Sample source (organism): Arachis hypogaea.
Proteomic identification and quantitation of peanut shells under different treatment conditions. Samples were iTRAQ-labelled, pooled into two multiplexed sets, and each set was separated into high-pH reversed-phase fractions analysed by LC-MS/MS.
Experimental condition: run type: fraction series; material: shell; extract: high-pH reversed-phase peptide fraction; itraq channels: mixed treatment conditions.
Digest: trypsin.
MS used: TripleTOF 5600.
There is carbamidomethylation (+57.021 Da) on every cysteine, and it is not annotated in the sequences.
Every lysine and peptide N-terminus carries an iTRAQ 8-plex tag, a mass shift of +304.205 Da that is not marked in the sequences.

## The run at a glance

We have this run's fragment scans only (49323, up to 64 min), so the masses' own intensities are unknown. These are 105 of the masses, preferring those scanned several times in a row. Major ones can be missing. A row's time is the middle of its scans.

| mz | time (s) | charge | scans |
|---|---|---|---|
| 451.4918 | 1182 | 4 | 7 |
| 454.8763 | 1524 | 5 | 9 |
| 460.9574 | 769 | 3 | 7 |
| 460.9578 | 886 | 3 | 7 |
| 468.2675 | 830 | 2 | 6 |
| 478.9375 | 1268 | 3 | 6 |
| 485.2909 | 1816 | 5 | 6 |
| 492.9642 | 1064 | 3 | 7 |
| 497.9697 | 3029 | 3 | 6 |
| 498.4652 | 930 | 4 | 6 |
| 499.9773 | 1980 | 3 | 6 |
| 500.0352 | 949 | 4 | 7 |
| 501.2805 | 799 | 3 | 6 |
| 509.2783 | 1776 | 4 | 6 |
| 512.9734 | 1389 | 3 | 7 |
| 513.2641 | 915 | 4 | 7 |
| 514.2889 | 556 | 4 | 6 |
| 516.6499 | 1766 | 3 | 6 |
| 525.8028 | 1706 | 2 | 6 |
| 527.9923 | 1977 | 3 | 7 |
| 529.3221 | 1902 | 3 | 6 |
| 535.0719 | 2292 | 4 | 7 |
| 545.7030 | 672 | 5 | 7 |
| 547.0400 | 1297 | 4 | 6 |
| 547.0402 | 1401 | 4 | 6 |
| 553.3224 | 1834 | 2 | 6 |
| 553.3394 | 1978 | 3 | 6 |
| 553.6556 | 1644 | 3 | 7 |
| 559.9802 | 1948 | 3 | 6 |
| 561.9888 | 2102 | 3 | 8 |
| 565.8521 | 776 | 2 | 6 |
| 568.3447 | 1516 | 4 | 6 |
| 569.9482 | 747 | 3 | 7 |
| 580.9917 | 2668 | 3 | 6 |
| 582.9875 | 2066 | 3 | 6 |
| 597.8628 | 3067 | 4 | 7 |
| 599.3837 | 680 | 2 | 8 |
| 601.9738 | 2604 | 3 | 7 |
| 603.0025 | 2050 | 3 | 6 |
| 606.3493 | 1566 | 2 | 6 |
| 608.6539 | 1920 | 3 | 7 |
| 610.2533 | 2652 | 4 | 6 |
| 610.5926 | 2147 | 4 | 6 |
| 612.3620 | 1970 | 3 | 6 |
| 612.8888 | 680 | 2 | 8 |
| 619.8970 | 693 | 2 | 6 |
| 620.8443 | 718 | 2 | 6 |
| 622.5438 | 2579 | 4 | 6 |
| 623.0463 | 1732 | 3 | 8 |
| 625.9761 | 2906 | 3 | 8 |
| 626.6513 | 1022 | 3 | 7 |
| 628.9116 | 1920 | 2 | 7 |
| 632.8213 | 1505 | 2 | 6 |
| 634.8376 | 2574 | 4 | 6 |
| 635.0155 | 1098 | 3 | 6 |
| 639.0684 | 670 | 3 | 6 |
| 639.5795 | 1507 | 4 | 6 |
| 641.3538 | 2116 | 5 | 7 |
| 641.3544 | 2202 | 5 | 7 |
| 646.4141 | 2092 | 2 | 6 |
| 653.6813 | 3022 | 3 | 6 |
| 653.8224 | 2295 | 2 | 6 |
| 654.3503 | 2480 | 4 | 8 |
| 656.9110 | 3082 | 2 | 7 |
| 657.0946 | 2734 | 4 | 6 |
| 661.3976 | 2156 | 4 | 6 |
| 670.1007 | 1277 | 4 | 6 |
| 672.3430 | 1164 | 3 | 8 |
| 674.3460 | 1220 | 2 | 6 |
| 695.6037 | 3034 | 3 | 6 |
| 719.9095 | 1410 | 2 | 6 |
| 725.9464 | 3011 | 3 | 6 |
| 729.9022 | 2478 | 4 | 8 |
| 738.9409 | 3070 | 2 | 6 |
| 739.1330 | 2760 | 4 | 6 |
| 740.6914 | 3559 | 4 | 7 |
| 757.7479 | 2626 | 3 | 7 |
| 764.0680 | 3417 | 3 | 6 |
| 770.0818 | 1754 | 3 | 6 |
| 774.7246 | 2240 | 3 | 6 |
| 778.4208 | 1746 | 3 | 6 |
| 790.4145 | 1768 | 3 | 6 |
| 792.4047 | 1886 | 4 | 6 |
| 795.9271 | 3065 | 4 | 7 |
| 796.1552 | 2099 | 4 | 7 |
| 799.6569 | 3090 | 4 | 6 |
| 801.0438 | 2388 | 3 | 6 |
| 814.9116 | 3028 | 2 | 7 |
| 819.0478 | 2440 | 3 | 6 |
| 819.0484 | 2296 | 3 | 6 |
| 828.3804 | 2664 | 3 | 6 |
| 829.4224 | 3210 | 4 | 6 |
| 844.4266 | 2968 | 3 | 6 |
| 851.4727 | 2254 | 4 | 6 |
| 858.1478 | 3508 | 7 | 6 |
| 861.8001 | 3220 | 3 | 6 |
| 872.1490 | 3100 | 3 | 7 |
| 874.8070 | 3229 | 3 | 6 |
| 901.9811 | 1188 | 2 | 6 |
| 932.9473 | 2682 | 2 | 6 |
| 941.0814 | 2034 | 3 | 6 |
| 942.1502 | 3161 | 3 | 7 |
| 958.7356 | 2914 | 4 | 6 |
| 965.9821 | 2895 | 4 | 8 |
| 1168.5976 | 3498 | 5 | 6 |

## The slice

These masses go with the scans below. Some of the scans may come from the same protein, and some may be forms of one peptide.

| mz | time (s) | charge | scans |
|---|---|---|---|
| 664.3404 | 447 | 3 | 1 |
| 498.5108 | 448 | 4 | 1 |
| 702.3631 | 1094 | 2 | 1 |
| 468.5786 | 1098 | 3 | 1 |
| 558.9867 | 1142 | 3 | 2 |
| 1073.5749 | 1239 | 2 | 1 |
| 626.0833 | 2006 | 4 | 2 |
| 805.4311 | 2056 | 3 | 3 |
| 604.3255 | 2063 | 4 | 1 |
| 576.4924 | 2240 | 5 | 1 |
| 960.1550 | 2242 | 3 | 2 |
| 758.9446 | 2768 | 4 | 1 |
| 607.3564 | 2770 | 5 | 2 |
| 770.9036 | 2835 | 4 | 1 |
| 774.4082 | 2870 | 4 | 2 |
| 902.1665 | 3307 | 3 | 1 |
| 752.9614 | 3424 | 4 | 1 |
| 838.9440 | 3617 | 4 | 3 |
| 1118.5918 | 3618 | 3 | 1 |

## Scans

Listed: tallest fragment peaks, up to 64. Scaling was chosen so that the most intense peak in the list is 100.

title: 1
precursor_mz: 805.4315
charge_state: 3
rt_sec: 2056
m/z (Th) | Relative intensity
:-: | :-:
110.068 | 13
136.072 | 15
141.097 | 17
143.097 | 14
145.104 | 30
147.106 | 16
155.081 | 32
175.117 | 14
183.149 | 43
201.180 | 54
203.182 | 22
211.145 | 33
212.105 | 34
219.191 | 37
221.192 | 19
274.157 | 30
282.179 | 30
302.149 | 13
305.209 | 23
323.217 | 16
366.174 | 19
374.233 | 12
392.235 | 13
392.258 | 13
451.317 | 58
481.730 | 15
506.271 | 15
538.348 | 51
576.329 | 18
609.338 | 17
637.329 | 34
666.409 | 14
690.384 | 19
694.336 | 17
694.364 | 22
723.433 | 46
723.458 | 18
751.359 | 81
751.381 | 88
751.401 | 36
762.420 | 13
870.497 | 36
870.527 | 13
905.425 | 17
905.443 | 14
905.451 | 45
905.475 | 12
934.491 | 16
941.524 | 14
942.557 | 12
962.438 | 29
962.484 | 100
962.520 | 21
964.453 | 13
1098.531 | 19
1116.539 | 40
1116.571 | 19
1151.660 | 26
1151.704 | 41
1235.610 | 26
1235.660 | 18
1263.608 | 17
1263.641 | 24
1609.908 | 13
Identified fragments:
- 451.317: y(1)+ +K
- 538.348: y(2)+ +S
- 666.409: y(3)+ +Q
- 723.433: y(4)+ +G
- 870.497: y(5)+ +F
- 941.524: y(6)+ +A
- 1151.660: y(8)+ +PL
- 576.329: y(8)++
- 637.329: b(4)+
- 694.336: b(5)+ +G
- 751.381: b(6)+ +G
- 905.443: b(8)+ +PG
- 962.484: b(9)+ +G
- 1116.539: b(11)+ +PG
- 1263.608: b(12)+ +F
- 1098.531: b(11)-H2O+
- 1235.610: a(12)+
- 282.179: PLA internal
- 302.149: PGF internal
- 366.174: PGGPG internal
- 305.209: intact tag
ID: SGGMGGPGGPGFPLAFGQSK
P(correct): 99%
Source protein: AAA+ ATPase domain-containing protein (Ahy_B04g070459, A0A444ZH09)

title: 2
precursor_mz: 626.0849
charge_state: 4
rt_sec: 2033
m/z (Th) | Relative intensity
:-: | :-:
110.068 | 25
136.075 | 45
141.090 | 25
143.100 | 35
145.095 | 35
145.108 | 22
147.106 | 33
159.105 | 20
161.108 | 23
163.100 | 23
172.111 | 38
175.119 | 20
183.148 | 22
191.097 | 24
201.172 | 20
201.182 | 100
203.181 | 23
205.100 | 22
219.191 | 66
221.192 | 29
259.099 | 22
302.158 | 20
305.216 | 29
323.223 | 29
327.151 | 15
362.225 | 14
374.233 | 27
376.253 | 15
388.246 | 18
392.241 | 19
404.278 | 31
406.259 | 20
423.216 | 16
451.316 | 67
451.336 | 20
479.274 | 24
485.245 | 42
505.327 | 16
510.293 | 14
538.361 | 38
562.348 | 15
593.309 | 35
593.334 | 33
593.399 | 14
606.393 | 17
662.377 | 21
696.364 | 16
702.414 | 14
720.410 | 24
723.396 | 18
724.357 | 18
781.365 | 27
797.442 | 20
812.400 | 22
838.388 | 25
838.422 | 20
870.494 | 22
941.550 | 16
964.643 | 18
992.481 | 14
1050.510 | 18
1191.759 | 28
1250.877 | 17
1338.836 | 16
Against scan 1, the neutral mass is about 87.04 Da heavier. Recurring here: scan 1's y(1)+, y(2)+ and y(5)+. Shifted by that mass: scan 1's b(4)+ to 724.357 (b(5)+ here), b(8)+ to 992.481 (b(9)+ here).
Identified fragments:
- 451.316: y(1)+ +K
- 538.361: y(2)+ +S
- 362.225: y(4)++ +GQ
- 870.494: y(5)+ +F
- 941.550: y(6)+ +A
- 392.241: b(1)+ +S
- 479.274: b(2)+ +S
- 593.309: b(4)+ +GG
- 724.357: b(5)+ +M
- 838.388: b(7)+ +GG
- 992.481: b(9)+ +PG
- 696.364: a(5)+
ID: SSGGMGGPGGPGFPLAFGQSK
P(correct): 99%
Source protein: AAA+ ATPase domain-containing protein (Ahy_B04g070459, A0A444ZH09)

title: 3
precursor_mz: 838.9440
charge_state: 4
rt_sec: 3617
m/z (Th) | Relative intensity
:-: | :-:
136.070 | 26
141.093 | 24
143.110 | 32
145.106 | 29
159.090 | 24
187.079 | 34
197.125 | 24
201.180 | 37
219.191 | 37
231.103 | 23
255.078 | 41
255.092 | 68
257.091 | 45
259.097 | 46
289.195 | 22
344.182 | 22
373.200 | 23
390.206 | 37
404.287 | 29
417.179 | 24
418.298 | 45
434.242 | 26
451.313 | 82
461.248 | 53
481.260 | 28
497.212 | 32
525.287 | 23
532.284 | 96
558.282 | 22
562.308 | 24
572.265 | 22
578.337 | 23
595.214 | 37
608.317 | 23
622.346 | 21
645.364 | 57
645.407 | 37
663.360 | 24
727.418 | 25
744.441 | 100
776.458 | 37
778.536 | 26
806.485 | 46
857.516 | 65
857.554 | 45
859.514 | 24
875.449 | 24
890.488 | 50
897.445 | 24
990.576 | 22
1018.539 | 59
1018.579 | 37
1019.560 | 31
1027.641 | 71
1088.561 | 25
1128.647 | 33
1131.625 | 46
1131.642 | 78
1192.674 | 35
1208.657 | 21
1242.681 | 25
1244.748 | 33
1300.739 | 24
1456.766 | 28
Identified fragments:
- 390.206: y(3)+ +TNR
- 461.248: y(4)+ +A
- 532.284: y(5)+ +A
- 645.364: y(6)+ +I
- 744.441: y(7)+ +V
- 857.516: y(8)+ +I
- 1027.641: y(10)+ +GI
- 562.308: b(2)+ +EQ
- 663.360: b(3)+ +T
- 776.458: b(4)+ +L
- 890.488: b(5)+ +N
- 1018.539: b(6)+ +Q
- 1131.625: b(7)+ +L
- 727.418: y(7)-NH3+
- 1456.766: b(10)-H2O+
- 344.182: LTE internal
ID: EQTLNQLLTEMDGFEGNTGIIVIAATNR
P(correct): 90%
Source protein: AAA+ ATPase domain-containing protein (Ahy_B04g070459, A0A444ZH09)

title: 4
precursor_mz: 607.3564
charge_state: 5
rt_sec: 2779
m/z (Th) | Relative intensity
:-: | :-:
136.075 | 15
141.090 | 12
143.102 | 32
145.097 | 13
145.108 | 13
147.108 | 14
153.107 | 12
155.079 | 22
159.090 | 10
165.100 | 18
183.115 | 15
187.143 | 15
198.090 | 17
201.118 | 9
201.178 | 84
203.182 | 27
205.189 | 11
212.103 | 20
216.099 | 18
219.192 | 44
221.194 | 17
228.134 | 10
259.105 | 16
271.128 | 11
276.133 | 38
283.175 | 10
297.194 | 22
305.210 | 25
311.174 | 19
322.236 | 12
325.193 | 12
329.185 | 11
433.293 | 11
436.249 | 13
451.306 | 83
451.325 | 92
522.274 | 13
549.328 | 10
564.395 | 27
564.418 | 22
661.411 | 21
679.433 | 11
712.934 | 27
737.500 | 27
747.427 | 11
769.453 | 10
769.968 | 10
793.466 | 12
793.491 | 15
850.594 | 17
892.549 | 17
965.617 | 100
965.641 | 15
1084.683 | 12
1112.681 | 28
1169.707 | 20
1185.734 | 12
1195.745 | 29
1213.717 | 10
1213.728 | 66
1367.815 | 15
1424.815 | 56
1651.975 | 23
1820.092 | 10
Identified fragments:
- 451.325: y(1)+ +K
- 564.395: y(2)+ +L
- 679.433: y(3)+ +D
- 793.466: y(4)+ +N
- 892.549: y(5)+ +V
- 737.500: b(1)+ +K
- 850.594: b(2)+ +L
- 965.617: b(3)+ +D
- 1112.681: b(4)+ +F
- 1213.728: b(5)+ +T
- 1367.815: b(7)+ +PG
- 1424.815: b(8)+ +G
- 712.934: b(8)++
- 769.453: b(9)++ +I
- 1651.975: b(10)+ +N
- 661.411: y(3)-H2O+
- 1195.745: b(5)-H2O+
- 1084.683: a(4)+
- 1185.734: a(5)+
- 212.103: PGG internal
- 228.134: GGI internal
- 305.210: intact tag
ID: KLDFTPGGINTIFQVNDLK
P(correct): 99%
Source protein: CRAL-TRIO domain-containing protein (Ahy_B03g067310, A0A445A6E5)

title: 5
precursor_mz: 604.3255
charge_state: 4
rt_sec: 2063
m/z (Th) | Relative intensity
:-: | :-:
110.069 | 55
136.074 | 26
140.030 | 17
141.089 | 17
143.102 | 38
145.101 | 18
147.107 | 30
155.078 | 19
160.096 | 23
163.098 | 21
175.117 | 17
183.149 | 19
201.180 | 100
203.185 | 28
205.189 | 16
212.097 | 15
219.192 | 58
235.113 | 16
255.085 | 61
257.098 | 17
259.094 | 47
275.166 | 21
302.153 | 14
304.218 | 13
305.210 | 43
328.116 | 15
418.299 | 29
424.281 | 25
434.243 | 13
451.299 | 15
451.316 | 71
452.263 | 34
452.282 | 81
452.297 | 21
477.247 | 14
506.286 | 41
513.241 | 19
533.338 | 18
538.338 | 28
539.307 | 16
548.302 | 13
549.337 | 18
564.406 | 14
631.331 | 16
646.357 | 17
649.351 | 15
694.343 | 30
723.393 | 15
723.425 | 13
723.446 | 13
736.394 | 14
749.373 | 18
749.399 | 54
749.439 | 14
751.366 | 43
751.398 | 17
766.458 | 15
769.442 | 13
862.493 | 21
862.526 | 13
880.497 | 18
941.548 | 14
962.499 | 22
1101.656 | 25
Same neutral mass as scan 1, at another charge and at about the same time. The peaks in common include scan 1's b(5)+, b(6)+, y(1)+ and y(4)+.
Identified fragments:
- 451.316: y(1)+ +K
- 723.425: y(4)+ +GQS
- 506.286: b(3)+ +SGG
- 694.343: b(5)+ +MG
- 751.366: b(6)+ +G
- 305.210: intact tag
ID: SGGMGGPGGPGFPLAFGQSK
P(correct): 90%
Source protein: AAA+ ATPase domain-containing protein (Ahy_B04g070459, A0A444ZH09)

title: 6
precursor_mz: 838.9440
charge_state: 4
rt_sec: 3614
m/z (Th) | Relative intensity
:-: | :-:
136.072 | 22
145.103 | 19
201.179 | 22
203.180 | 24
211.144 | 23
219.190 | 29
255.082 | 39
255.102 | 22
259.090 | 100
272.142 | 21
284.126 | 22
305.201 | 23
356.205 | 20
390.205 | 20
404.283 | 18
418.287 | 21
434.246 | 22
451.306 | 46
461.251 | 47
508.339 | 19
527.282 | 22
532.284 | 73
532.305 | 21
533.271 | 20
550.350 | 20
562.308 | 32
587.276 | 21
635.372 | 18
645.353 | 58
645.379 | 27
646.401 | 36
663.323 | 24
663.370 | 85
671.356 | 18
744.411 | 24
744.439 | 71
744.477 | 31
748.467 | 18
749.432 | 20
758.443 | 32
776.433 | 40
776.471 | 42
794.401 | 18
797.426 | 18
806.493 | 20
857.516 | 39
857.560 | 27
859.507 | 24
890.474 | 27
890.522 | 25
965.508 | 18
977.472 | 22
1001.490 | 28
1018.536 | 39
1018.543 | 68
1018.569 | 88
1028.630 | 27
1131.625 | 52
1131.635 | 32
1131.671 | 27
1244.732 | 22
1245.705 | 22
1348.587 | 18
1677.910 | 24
Same precursor as scan 3 and at about the same time. The peaks in common include scan 3's b(6)+, b(7)+, y(3)+, y(4)+, y(5)+, y(6)+, y(7)+ and y(8)+.
Identified fragments:
- 390.205: y(3)+ +TNR
- 461.251: y(4)+ +A
- 532.284: y(5)+ +A
- 645.379: y(6)+ +I
- 744.439: y(7)+ +V
- 857.516: y(8)+ +I
- 562.308: b(2)+ +EQ
- 663.370: b(3)+ +T
- 776.433: b(4)+ +L
- 890.474: b(5)+ +N
- 1018.543: b(6)+ +Q
- 1131.635: b(7)+ +L
- 1244.732: b(8)+ +L
- 645.353: b(3)-H2O+
- 758.443: b(4)-H2O+
- 635.372: a(3)+
ID: EQTLNQLLTEMDGFEGNTGIIVIAATNR
P(correct): 90%
Source protein: AAA+ ATPase domain-containing protein (Ahy_B04g070459, A0A444ZH09)

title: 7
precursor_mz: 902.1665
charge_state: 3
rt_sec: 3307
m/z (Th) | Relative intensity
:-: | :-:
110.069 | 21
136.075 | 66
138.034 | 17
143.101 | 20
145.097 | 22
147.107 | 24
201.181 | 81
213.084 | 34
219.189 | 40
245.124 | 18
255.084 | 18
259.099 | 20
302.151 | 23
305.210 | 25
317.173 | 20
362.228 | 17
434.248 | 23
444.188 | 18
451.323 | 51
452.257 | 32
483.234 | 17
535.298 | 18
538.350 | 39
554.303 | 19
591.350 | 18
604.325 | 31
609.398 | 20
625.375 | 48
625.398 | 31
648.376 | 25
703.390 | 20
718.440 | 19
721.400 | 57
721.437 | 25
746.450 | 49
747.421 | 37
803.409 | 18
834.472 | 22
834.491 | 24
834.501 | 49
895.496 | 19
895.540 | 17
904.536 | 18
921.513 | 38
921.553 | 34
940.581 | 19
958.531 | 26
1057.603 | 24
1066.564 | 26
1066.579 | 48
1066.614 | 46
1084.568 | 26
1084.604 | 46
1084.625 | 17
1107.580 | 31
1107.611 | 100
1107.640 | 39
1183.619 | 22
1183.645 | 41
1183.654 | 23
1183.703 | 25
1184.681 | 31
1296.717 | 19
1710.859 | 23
Identified fragments:
- 451.323: y(1)+ +K
- 538.350: y(2)+ +S
- 625.375: y(3)+ +S
- 895.496: y(6)+ +GNV
- 1107.580: y(8)+ +PD
- 554.303: y(8)++
- 434.248: b(1)+ +E
- 535.298: b(2)+ +T
- 721.400: b(4)+ +SV
- 834.491: b(5)+ +L
- 921.513: b(6)+ +S
- 1084.568: b(7)+ +Y
- 1183.654: b(8)+ +V
- 1296.717: b(9)+ +L
- 604.325: b(3)-H2O+
- 703.390: b(4)-H2O+
- 1066.579: b(7)-H2O+
- 302.151: LMG internal
- 136.075: Imm-Y
- 305.210: intact tag
ID: ETSVLSYVLMGIPDGNVSSK
P(correct): 99%
Source protein: non-specific serine/threonine protein kinase (Ahy_A03g016701, A0A445E434)

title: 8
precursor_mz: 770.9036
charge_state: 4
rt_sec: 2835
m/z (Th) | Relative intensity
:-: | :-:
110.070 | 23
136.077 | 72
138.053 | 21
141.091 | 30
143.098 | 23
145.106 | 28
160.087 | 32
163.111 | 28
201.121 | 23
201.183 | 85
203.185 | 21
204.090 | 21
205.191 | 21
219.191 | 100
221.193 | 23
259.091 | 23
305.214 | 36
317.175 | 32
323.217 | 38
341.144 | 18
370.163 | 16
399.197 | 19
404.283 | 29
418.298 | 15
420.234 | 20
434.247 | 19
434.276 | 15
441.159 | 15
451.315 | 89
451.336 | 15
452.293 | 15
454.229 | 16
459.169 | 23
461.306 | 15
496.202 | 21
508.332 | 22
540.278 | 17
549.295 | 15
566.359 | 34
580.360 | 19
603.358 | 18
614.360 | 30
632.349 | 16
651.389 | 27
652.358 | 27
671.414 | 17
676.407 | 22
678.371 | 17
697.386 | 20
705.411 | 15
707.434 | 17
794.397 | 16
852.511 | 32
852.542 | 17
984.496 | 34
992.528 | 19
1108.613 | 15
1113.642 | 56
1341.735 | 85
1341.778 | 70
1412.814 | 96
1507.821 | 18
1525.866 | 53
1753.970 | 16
Identified fragments:
- 451.315: y(1)+ +K
- 697.386: y(3)+ +MD
- 852.542: b(2)+ +KD
- 1113.642: b(4)+ +FN
- 1341.778: b(6)+ +ID
- 1412.814: b(7)+ +A
- 1525.866: b(8)+ +L
- 1753.970: b(10)+ +LD
- 992.528: b(12)++ +DD
- 794.397: y(4)-H2O+
- 540.278: y(7)-H2O++
- 459.169: LDDD internal
- 305.214: intact tag
ID: KDFNIDALLDDDLGDDMDK
P(correct): 98%
Source protein: CRAL-TRIO domain-containing protein (Ahy_B03g067310, A0A445A6E5)

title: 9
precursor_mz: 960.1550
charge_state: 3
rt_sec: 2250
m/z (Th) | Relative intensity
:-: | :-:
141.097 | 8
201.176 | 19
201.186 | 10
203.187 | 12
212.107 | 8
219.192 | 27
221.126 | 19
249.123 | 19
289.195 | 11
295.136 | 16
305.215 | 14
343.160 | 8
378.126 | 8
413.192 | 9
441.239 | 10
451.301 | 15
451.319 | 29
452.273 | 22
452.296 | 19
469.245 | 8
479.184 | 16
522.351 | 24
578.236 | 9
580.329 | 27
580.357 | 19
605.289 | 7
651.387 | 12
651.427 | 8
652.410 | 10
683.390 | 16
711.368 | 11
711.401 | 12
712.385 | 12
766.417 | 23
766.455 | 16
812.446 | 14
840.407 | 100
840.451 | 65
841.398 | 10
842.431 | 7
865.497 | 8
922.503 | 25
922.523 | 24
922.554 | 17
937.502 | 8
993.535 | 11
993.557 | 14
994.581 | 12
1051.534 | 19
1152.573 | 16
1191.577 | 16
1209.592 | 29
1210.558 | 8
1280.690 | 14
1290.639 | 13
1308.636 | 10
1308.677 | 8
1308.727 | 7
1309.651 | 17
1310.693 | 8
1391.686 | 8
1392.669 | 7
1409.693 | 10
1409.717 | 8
Identified fragments:
- 451.319: y(1)+ +K
- 522.351: y(2)+ +A
- 651.387: y(3)+ +E
- 766.417: y(4)+ +D
- 865.497: y(5)+ +V
- 922.523: y(6)+ +G
- 993.557: y(7)+ +A
- 452.273: b(1)+ +F
- 580.329: b(2)+ +Q
- 711.368: b(3)+ +M
- 840.407: b(4)+ +E
- 1051.534: b(6)+ +PN
- 1152.573: b(7)+ +T
- 1209.592: b(8)+ +G
- 1308.636: b(9)+ +V
- 1409.693: b(10)+ +T
- 1191.577: b(8)-H2O+
- 1290.639: b(9)-H2O+
- 1391.686: b(10)-H2O+
- 1392.669: b(10)-NH3+
- 683.390: a(3)+
- 221.126: TF-CO internal
- 249.123: TF internal
- 343.160: DVAG internal
- 378.126: FDD internal
ID: FQMEPNTGVTFDDVAGVDEAK
P(correct): 99%
Source protein: AAA+ ATPase domain-containing protein (Ahy_B04g070459, A0A444ZH09)

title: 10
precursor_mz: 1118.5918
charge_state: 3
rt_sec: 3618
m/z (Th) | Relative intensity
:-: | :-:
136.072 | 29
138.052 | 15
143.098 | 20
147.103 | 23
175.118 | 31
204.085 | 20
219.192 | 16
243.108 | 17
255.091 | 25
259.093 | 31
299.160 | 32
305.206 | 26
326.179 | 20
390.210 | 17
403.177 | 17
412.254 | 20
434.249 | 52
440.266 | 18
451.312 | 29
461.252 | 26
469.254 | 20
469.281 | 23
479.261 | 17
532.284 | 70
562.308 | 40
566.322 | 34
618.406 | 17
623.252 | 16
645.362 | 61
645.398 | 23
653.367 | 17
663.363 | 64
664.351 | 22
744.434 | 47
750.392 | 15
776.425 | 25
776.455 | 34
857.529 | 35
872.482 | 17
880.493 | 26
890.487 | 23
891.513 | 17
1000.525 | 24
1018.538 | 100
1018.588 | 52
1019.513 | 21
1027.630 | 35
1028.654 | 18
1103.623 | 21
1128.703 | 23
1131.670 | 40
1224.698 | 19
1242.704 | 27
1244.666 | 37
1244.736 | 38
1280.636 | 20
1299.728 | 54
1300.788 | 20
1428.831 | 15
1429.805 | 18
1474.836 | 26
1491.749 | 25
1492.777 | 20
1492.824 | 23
Identified fragments:
- 175.118: y(1)+ +R
- 390.210: y(3)+ +TN
- 461.252: y(4)+ +A
- 532.284: y(5)+ +A
- 645.362: y(6)+ +I
- 744.434: y(7)+ +V
- 857.529: y(8)+ +I
- 1027.630: y(10)+ +GI
- 1242.704: y(12)+ +NT
- 1299.728: y(13)+ +G
- 434.249: b(1)+ +E
- 562.308: b(2)+ +Q
- 663.363: b(3)+ +T
- 776.455: b(4)+ +L
- 890.487: b(5)+ +N
- 1018.538: b(6)+ +Q
- 1244.736: b(8)+ +LL
- 1224.698: y(12)-H2O+
- 1280.636: y(24)-NH3++
- 872.482: b(5)-H2O+
- 1000.525: b(6)-H2O+
- 243.108: NQ internal
ID: EQTLNQLLTEMDGFEGNTGIIVIAATNR as its M+1 isotope
P(correct): 99%
Source protein: AAA+ ATPase domain-containing protein (Ahy_B04g070459, A0A444ZH09)

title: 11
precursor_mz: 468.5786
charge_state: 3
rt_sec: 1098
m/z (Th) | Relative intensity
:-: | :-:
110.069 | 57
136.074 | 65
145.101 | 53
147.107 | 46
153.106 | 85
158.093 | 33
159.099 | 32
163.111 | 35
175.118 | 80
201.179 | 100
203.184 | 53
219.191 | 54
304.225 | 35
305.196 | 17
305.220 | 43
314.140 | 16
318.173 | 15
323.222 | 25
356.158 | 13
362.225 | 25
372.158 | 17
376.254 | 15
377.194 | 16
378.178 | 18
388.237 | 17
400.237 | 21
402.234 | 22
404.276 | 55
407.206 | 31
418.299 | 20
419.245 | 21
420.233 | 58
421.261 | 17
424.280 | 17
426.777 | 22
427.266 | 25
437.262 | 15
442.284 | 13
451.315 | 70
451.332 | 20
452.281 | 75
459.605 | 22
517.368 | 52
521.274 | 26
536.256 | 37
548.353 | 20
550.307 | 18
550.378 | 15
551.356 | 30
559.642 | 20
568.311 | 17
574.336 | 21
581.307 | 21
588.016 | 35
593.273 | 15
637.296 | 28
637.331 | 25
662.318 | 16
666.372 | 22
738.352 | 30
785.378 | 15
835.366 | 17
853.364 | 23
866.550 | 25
Identified fragments:
- 175.118: y(1)+ +R
- 407.206: y(3)+ +MT
- 536.256: y(4)+ +E
- 637.296: y(5)+ +T
- 738.352: y(6)+ +T
- 853.364: y(7)+ +D
- 452.281: b(1)+ +F
- 551.356: b(2)+ +V
- 666.372: b(3)+ +D
- 158.093: y(1)-NH3+
- 835.366: y(7)-H2O+
- 424.280: a(1)+
ID: FVDTTEMTR
P(correct): 99%
Source protein: MACPF domain-containing protein (Ahy_A04g021386, A0A445DK68)

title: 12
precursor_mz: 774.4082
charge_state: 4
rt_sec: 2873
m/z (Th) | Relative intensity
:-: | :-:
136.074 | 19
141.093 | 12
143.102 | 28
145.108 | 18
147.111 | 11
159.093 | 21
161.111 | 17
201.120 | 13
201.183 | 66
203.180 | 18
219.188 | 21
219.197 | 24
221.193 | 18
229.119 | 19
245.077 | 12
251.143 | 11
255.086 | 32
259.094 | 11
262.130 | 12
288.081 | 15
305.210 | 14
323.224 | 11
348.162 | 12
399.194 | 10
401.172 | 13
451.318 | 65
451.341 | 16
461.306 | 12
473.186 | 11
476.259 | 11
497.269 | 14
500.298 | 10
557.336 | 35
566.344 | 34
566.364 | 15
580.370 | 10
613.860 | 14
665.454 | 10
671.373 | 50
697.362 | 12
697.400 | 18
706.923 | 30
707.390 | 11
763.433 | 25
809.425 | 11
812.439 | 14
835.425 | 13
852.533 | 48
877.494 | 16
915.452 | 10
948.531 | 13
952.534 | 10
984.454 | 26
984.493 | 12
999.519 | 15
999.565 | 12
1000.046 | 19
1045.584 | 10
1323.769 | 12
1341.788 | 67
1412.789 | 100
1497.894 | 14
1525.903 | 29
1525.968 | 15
Identified fragments:
- 451.318: y(1)+ +K
- 566.344: y(2)+ +D
- 984.454: y(6)+
- 852.533: b(2)+ +KD
- 500.298: b(3)++ +F
- 557.336: b(4)++ +N
- 613.860: b(5)++ +I
- 1341.788: b(6)+ +D
- 671.373: b(6)++
- 1412.789: b(7)+ +A
- 1525.903: b(8)+ +L
- 763.433: b(8)++
- 877.494: b(10)++ +LD
- 999.519: b(12)++ +ED
- 1323.769: b(6)-H2O+
- 201.120: ID-CO internal
- 229.119: ID internal
- 245.077: DE internal
- 288.081: GDD internal
- 473.186: LDED internal
- 305.210: intact tag
ID: KDFNIDALLDEDLGDDMDK
P(correct): 99%
Source protein: a variant or close relative of CRAL-TRIO domain-containing protein (Ahy_B03g067310, A0A445A6E5)

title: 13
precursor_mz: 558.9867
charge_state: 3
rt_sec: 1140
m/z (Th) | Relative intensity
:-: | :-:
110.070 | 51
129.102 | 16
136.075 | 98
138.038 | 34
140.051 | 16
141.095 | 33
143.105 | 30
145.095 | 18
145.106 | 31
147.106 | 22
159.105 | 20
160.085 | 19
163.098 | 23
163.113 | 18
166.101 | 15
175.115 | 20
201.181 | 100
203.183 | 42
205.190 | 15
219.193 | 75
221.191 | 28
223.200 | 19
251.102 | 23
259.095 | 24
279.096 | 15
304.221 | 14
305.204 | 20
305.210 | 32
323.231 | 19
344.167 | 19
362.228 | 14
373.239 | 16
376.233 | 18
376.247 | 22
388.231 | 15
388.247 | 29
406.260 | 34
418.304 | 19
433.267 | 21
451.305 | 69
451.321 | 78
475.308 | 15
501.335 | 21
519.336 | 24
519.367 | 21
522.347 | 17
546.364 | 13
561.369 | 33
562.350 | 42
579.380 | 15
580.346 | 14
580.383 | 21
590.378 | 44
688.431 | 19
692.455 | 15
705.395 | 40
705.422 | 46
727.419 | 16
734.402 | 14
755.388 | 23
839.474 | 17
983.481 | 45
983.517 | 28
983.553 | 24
Identified fragments: none made
ID: unassigned

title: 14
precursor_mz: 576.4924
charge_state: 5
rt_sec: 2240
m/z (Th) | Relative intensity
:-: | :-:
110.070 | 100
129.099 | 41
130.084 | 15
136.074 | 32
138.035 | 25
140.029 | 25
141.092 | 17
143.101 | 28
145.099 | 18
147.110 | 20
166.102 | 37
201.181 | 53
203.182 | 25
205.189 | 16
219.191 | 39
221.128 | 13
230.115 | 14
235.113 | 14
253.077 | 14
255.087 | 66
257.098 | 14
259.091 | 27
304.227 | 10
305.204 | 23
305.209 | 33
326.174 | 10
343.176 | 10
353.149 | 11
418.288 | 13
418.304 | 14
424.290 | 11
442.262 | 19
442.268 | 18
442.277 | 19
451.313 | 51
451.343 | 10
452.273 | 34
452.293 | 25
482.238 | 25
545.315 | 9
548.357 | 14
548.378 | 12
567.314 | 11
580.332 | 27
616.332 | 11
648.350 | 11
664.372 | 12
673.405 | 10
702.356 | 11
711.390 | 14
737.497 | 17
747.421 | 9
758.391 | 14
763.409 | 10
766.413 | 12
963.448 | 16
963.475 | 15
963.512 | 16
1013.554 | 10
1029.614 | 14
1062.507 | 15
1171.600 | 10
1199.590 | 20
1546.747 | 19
Same neutral mass as scan 9, in a different charge state and at about the same time. The peaks in common include scan 9's b(1)+, b(2)+, y(1)+ and y(4)+.
Identified fragments:
- 451.313: y(1)+ +K
- 766.413: y(4)+ +DEA
- 452.273: b(1)+ +F
- 580.332: b(2)+ +Q
- 305.209: intact tag
ID: FQMEPNTGVTFDDVAGVDEAK
P(correct): 90%
Source protein: AAA+ ATPase domain-containing protein (Ahy_B04g070459, A0A444ZH09)

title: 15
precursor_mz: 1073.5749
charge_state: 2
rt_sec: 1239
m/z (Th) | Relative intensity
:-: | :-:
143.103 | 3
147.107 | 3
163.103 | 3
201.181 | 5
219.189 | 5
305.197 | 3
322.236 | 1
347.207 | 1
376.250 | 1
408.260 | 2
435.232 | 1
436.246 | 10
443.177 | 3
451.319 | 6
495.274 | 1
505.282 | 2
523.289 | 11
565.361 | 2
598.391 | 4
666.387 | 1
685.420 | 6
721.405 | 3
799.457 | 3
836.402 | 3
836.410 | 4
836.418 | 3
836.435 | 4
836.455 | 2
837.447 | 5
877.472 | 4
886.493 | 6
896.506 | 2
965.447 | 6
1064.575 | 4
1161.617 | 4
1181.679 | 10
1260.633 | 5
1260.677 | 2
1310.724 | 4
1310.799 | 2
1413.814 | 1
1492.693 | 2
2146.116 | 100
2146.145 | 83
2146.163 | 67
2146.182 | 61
Identified fragments:
- 451.319: y(1)+ +K
- 598.391: y(2)+ +F
- 685.420: y(3)+ +S
- 799.457: y(4)+ +N
- 886.493: y(5)+ +S
- 1181.679: y(8)+ +PVV
- 1310.724: y(9)+ +E
- 436.246: b(1)+ +M
- 523.289: b(2)+ +S
- 836.410: b(5)+ +PTD
- 965.447: b(6)+ +E
- 1260.633: b(9)+ +PVV
- 505.282: b(2)-H2O+
- 408.260: a(1)+
- 1064.575: precursor-H2O++
- 2146.116: precursor+
ID: MSPTDEPVVSNSFK
P(correct): 99%
Source protein: CRAL-TRIO domain-containing protein (Ahy_B03g067310, A0A445A6E5)

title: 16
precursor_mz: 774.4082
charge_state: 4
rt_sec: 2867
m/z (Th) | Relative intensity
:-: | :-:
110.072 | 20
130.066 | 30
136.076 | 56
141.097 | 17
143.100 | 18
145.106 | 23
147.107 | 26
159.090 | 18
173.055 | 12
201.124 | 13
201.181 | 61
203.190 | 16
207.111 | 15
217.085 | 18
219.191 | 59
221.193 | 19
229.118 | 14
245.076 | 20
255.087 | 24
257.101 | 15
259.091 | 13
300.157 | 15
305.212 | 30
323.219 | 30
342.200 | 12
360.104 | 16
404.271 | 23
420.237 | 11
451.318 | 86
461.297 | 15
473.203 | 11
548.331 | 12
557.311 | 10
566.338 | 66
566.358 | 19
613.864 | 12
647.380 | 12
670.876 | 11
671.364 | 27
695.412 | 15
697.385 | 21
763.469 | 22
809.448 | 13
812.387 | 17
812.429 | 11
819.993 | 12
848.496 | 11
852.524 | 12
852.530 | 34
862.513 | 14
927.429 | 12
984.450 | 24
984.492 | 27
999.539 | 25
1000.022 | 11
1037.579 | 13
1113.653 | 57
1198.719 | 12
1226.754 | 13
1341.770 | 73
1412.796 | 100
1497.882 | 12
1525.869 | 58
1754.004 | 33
Same precursor as scan 12 and at about the same time. The peaks in common include that scan's b(2)+, b(5)++, b(6)+, b(7)+, b(12)++, y(1)+, y(2)+ and y(6)+.
Identified fragments:
- 451.318: y(1)+ +K
- 566.338: y(2)+ +D
- 697.385: y(3)+ +M
- 927.429: y(5)+ +DD
- 984.450: y(6)+ +G
- 852.530: b(2)+ +KD
- 1113.653: b(4)+ +FN
- 1226.754: b(5)+ +I
- 613.864: b(5)++
- 1341.770: b(6)+ +D
- 1412.796: b(7)+ +A
- 1525.869: b(8)+ +L
- 819.993: b(9)++ +L
- 1754.004: b(10)+ +D
- 999.539: b(12)++ +ED
- 548.331: y(2)-H2O+
- 1497.882: a(8)+
- 173.055: GD internal
- 201.124: ID-CO internal
- 229.118: ID internal
- 245.076: DE internal
- 300.157: IDA internal
- 342.200: LLD internal
- 360.104: DED internal
- 305.212: intact tag
ID: KDFNIDALLDEDLGDDMDK
P(correct): 99%
Source protein: a variant or close relative of CRAL-TRIO domain-containing protein (Ahy_B03g067310, A0A445A6E5)

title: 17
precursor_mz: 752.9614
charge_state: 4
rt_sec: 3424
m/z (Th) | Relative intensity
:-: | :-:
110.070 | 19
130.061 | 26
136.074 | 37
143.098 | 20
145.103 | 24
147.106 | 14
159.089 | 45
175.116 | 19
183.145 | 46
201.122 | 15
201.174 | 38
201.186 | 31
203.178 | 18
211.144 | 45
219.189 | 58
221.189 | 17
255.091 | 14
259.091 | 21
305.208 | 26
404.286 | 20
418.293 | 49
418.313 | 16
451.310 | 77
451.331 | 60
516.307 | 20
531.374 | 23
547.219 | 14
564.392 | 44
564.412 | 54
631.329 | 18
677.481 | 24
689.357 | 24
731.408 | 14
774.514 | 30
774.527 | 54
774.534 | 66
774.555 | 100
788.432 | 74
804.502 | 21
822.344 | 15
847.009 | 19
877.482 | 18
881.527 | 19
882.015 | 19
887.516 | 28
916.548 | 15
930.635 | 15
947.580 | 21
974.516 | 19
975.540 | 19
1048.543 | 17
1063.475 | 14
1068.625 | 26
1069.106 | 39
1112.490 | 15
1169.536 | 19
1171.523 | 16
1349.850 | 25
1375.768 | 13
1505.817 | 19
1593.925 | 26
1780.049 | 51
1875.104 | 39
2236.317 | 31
Identified fragments:
- 451.310: y(1)+ +K
- 564.412: y(2)+ +L
- 677.481: y(3)+ +L
- 774.534: y(4)+ +P
- 930.635: y(6)+ +GV
- 418.293: b(1)+ +L
- 531.374: b(2)+ +L
- 1349.850: b(7)+
- 1593.925: b(9)+ +ED
- 847.009: b(10)++ +V
- 1780.049: b(11)+ +S
- 1068.625: b(14)++ +IWG
- 881.527: b(11)-H2O++
- 882.015: b(11)-NH3++
- 1875.104: b(12)-H2O+
- 159.089: Imm-W
ID: LLADSIKEDVSIWGVPLLK
P(correct): 99%
Source protein: CRAL-TRIO domain-containing protein (Ahy_B03g067310, A0A445A6E5)

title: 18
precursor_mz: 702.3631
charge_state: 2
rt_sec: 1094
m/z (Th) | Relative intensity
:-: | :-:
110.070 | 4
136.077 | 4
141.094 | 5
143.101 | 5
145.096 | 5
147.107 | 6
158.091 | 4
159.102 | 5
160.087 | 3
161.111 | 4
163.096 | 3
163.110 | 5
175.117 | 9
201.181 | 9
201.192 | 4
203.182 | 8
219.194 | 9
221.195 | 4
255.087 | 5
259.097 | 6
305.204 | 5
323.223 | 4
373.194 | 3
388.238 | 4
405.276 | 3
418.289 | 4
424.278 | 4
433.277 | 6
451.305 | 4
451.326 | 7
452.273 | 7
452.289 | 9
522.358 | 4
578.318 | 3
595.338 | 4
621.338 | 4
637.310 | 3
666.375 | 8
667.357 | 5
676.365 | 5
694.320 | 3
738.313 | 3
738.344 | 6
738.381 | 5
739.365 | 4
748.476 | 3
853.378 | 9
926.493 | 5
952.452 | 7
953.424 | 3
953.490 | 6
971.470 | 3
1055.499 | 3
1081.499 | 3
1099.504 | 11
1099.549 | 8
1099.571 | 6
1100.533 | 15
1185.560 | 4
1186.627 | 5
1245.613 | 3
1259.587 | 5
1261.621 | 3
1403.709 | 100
The same neutral mass as scan 11, at another charge and at about the same time. The peaks in common include scan 11's b(1)+, b(3)+, y(1)+, y(5)+, y(6)+ and y(7)+.
Identified fragments:
- 175.117: y(1)+ +R
- 637.310: y(5)+
- 738.344: y(6)+ +T
- 853.378: y(7)+ +D
- 952.452: y(8)+ +V
- 452.289: b(1)+ +F
- 666.375: b(3)+ +VD
- 158.091: y(1)-NH3+
- 424.278: a(1)+
ID: FVDTTEMTR
P(correct): 90%
Source protein: MACPF domain-containing protein (Ahy_A04g021386, A0A445DK68)

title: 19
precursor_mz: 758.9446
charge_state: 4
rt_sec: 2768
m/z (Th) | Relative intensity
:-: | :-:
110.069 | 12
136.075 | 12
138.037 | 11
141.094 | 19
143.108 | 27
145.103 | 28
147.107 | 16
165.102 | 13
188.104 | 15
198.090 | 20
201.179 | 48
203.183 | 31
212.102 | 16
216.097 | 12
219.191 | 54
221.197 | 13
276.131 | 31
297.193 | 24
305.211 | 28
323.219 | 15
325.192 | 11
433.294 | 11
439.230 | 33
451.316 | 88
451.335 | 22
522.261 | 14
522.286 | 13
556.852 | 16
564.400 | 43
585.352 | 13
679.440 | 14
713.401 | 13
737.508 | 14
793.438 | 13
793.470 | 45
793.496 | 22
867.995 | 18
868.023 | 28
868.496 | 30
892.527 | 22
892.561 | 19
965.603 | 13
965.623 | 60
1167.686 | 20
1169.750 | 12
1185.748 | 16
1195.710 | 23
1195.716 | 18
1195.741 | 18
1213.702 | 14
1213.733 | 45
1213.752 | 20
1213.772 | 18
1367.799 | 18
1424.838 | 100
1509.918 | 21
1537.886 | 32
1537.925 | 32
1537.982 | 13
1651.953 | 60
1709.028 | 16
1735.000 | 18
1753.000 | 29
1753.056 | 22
Same neutral mass as scan 4, in a different charge state and at about the same time. The peaks in common include scan 4's b(5)+, b(7)+, b(8)+, b(10)+, y(1)+, y(2)+, y(3)+ and y(4)+.
Identified fragments:
- 451.316: y(1)+ +K
- 564.400: y(2)+ +L
- 679.440: y(3)+ +D
- 793.470: y(4)+ +N
- 892.527: y(5)+ +V
- 1167.686: y(7)+ +FQ
- 737.508: b(1)+ +K
- 965.623: b(3)+ +LD
- 556.852: b(4)++ +F
- 1213.733: b(5)+ +T
- 1367.799: b(7)+ +PG
- 1424.838: b(8)+ +G
- 1537.925: b(9)+ +I
- 1651.953: b(10)+ +N
- 1753.000: b(11)+ +T
- 1195.741: b(5)-H2O+
- 1735.000: b(11)-H2O+
- 867.995: b(11)-H2O++
- 868.496: b(11)-NH3++
- 1185.748: a(5)+
- 1509.918: a(9)+
- 188.104: NT-CO internal
- 212.102: PGG internal
- 216.097: NT internal
- 276.131: FQ internal
- 439.230: PGGIN internal
- 305.211: intact tag
ID: KLDFTPGGINTIFQVNDLK
P(correct): 99%
Source protein: CRAL-TRIO domain-containing protein (Ahy_B03g067310, A0A445A6E5)

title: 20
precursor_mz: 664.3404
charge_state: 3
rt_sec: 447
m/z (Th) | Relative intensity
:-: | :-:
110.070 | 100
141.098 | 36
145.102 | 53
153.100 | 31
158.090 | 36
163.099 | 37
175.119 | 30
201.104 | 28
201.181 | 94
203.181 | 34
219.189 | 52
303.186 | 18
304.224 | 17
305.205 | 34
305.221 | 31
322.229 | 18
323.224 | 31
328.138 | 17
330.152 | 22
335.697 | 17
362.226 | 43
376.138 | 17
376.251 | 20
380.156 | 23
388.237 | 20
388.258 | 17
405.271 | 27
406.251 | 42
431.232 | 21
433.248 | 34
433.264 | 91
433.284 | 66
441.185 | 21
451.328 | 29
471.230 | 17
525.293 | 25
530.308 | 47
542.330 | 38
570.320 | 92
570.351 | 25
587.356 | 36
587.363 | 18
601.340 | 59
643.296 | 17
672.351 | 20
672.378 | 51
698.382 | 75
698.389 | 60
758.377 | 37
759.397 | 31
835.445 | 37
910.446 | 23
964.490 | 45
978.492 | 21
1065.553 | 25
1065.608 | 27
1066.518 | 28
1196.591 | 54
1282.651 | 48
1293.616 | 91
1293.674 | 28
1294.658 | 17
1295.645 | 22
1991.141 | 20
Identified fragments:
- 175.119: y(1)+ +R
- 431.232: y(3)+ +QQ
- 530.308: y(4)+ +V
- 601.340: y(5)+ +A
- 672.378: y(6)+ +A
- 835.445: y(7)+ +Y
- 964.490: y(8)+ +E
- 1065.553: y(9)+ +T
- 1196.591: y(10)+ +M
- 1293.616: y(11)+ +P
- 433.264: b(1)+ +Q
- 570.320: b(2)+ +H
- 698.389: b(3)+ +Q
- 158.090: y(1)-NH3+
- 405.271: a(1)+
- 542.330: a(2)+
- 110.070: Imm-H
ID: QHQPMTEYAAVQQR
P(correct): 99%
Source protein: RING-type domain-containing protein (Ahy_B03g067437, A0A445A6T2)

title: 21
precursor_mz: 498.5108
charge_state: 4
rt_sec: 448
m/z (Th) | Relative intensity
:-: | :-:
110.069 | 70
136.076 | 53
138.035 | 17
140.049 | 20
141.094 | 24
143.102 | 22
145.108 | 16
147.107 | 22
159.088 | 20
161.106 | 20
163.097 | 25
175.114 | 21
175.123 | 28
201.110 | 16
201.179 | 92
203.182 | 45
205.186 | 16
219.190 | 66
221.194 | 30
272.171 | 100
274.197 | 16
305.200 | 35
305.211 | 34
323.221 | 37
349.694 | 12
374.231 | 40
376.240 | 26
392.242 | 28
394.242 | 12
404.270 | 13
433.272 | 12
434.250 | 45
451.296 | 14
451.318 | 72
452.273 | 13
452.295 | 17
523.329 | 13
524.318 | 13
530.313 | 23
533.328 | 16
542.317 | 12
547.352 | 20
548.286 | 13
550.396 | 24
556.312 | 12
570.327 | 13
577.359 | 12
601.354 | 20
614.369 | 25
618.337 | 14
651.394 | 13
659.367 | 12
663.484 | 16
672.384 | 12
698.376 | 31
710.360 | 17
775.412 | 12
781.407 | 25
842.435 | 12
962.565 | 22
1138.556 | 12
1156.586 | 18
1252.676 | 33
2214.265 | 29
Same neutral mass as scan 20, in a different charge state and at about the same time. Recurring here: scan 20's b(1)+, b(2)+, b(3)+, y(4)+ and y(6)+.
Identified fragments:
- 530.313: y(4)+
- 672.384: y(6)+ +AA
- 433.272: b(1)+ +Q
- 570.327: b(2)+ +H
- 698.376: b(3)+ +Q
- 349.694: b(3)++
- 1156.586: b(7)+
- 1138.556: b(7)-H2O+
- 110.069: Imm-H
- 136.076: Imm-Y
- 305.211: intact tag
ID: QHQPMTEYAAVQQR
P(correct): 90%
Source protein: RING-type domain-containing protein (Ahy_B03g067437, A0A445A6T2)

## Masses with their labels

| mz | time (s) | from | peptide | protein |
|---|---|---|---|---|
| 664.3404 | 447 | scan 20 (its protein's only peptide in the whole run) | QHQPMTEYAAVQQR | RING-type domain-containing protein (A0A445A6T2) (rests on one peptide) |
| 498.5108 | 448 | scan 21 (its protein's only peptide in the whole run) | QHQPMTEYAAVQQR | RING-type domain-containing protein (A0A445A6T2) (rests on one peptide) |
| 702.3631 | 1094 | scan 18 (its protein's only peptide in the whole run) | FVDTTEMTR | MACPF domain-containing protein (A0A445DK68) (rests on one peptide) |
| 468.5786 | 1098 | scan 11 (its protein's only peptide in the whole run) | FVDTTEMTR | MACPF domain-containing protein (A0A445DK68) (rests on one peptide) |
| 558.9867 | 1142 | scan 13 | unassigned | - |
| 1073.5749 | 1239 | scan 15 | MSPTDEPVVSNSFK | CRAL-TRIO domain-containing protein (A0A445A6E5) |
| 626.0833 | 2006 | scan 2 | SSGGMGGPGGPGFPLAFGQSK | AAA+ ATPase domain-containing protein (A0A444ZH09) |
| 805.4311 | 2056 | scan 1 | SGGMGGPGGPGFPLAFGQSK | AAA+ ATPase domain-containing protein (A0A444ZH09) |
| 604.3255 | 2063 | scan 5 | SGGMGGPGGPGFPLAFGQSK | AAA+ ATPase domain-containing protein (A0A444ZH09) |
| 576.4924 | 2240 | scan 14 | FQMEPNTGVTFDDVAGVDEAK | AAA+ ATPase domain-containing protein (A0A444ZH09) |
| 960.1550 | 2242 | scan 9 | FQMEPNTGVTFDDVAGVDEAK | AAA+ ATPase domain-containing protein (A0A444ZH09) |
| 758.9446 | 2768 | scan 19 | KLDFTPGGINTIFQVNDLK | CRAL-TRIO domain-containing protein (A0A445A6E5) |
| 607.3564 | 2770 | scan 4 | KLDFTPGGINTIFQVNDLK | CRAL-TRIO domain-containing protein (A0A445A6E5) |
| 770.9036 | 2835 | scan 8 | KDFNIDALLDDDLGDDMDK | CRAL-TRIO domain-containing protein (A0A445A6E5) |
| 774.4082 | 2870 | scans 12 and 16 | KDFNIDALLDEDLGDDMDK | a variant or close relative of CRAL-TRIO domain-containing protein (A0A445A6E5) |
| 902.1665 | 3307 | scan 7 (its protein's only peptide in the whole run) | ETSVLSYVLMGIPDGNVSSK | non-specific serine/threonine protein kinase (A0A445E434) (rests on one peptide) |
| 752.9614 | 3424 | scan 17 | LLADSIKEDVSIWGVPLLK | CRAL-TRIO domain-containing protein (A0A445A6E5) |
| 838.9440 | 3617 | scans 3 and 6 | EQTLNQLLTEMDGFEGNTGIIVIAATNR | AAA+ ATPase domain-containing protein (A0A444ZH09) |
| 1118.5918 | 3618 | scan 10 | EQTLNQLLTEMDGFEGNTGIIVIAATNR as its M+1 isotope | AAA+ ATPase domain-containing protein (A0A444ZH09) |

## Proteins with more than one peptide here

- Scans 1, 2, 3, 5, 6, 9, 10 and 14: 4 peptides of AAA+ ATPase domain-containing protein (Ahy_B04g070459, A0A444ZH09). These scans cover residues 196-216, 219-239 and 350-377 of its 692 residues.
- Scans 4, 8, 12, 15, 16, 17 and 19: 5 peptides of CRAL-TRIO domain-containing protein (Ahy_B03g067310, A0A445A6E5) or of its close relatives.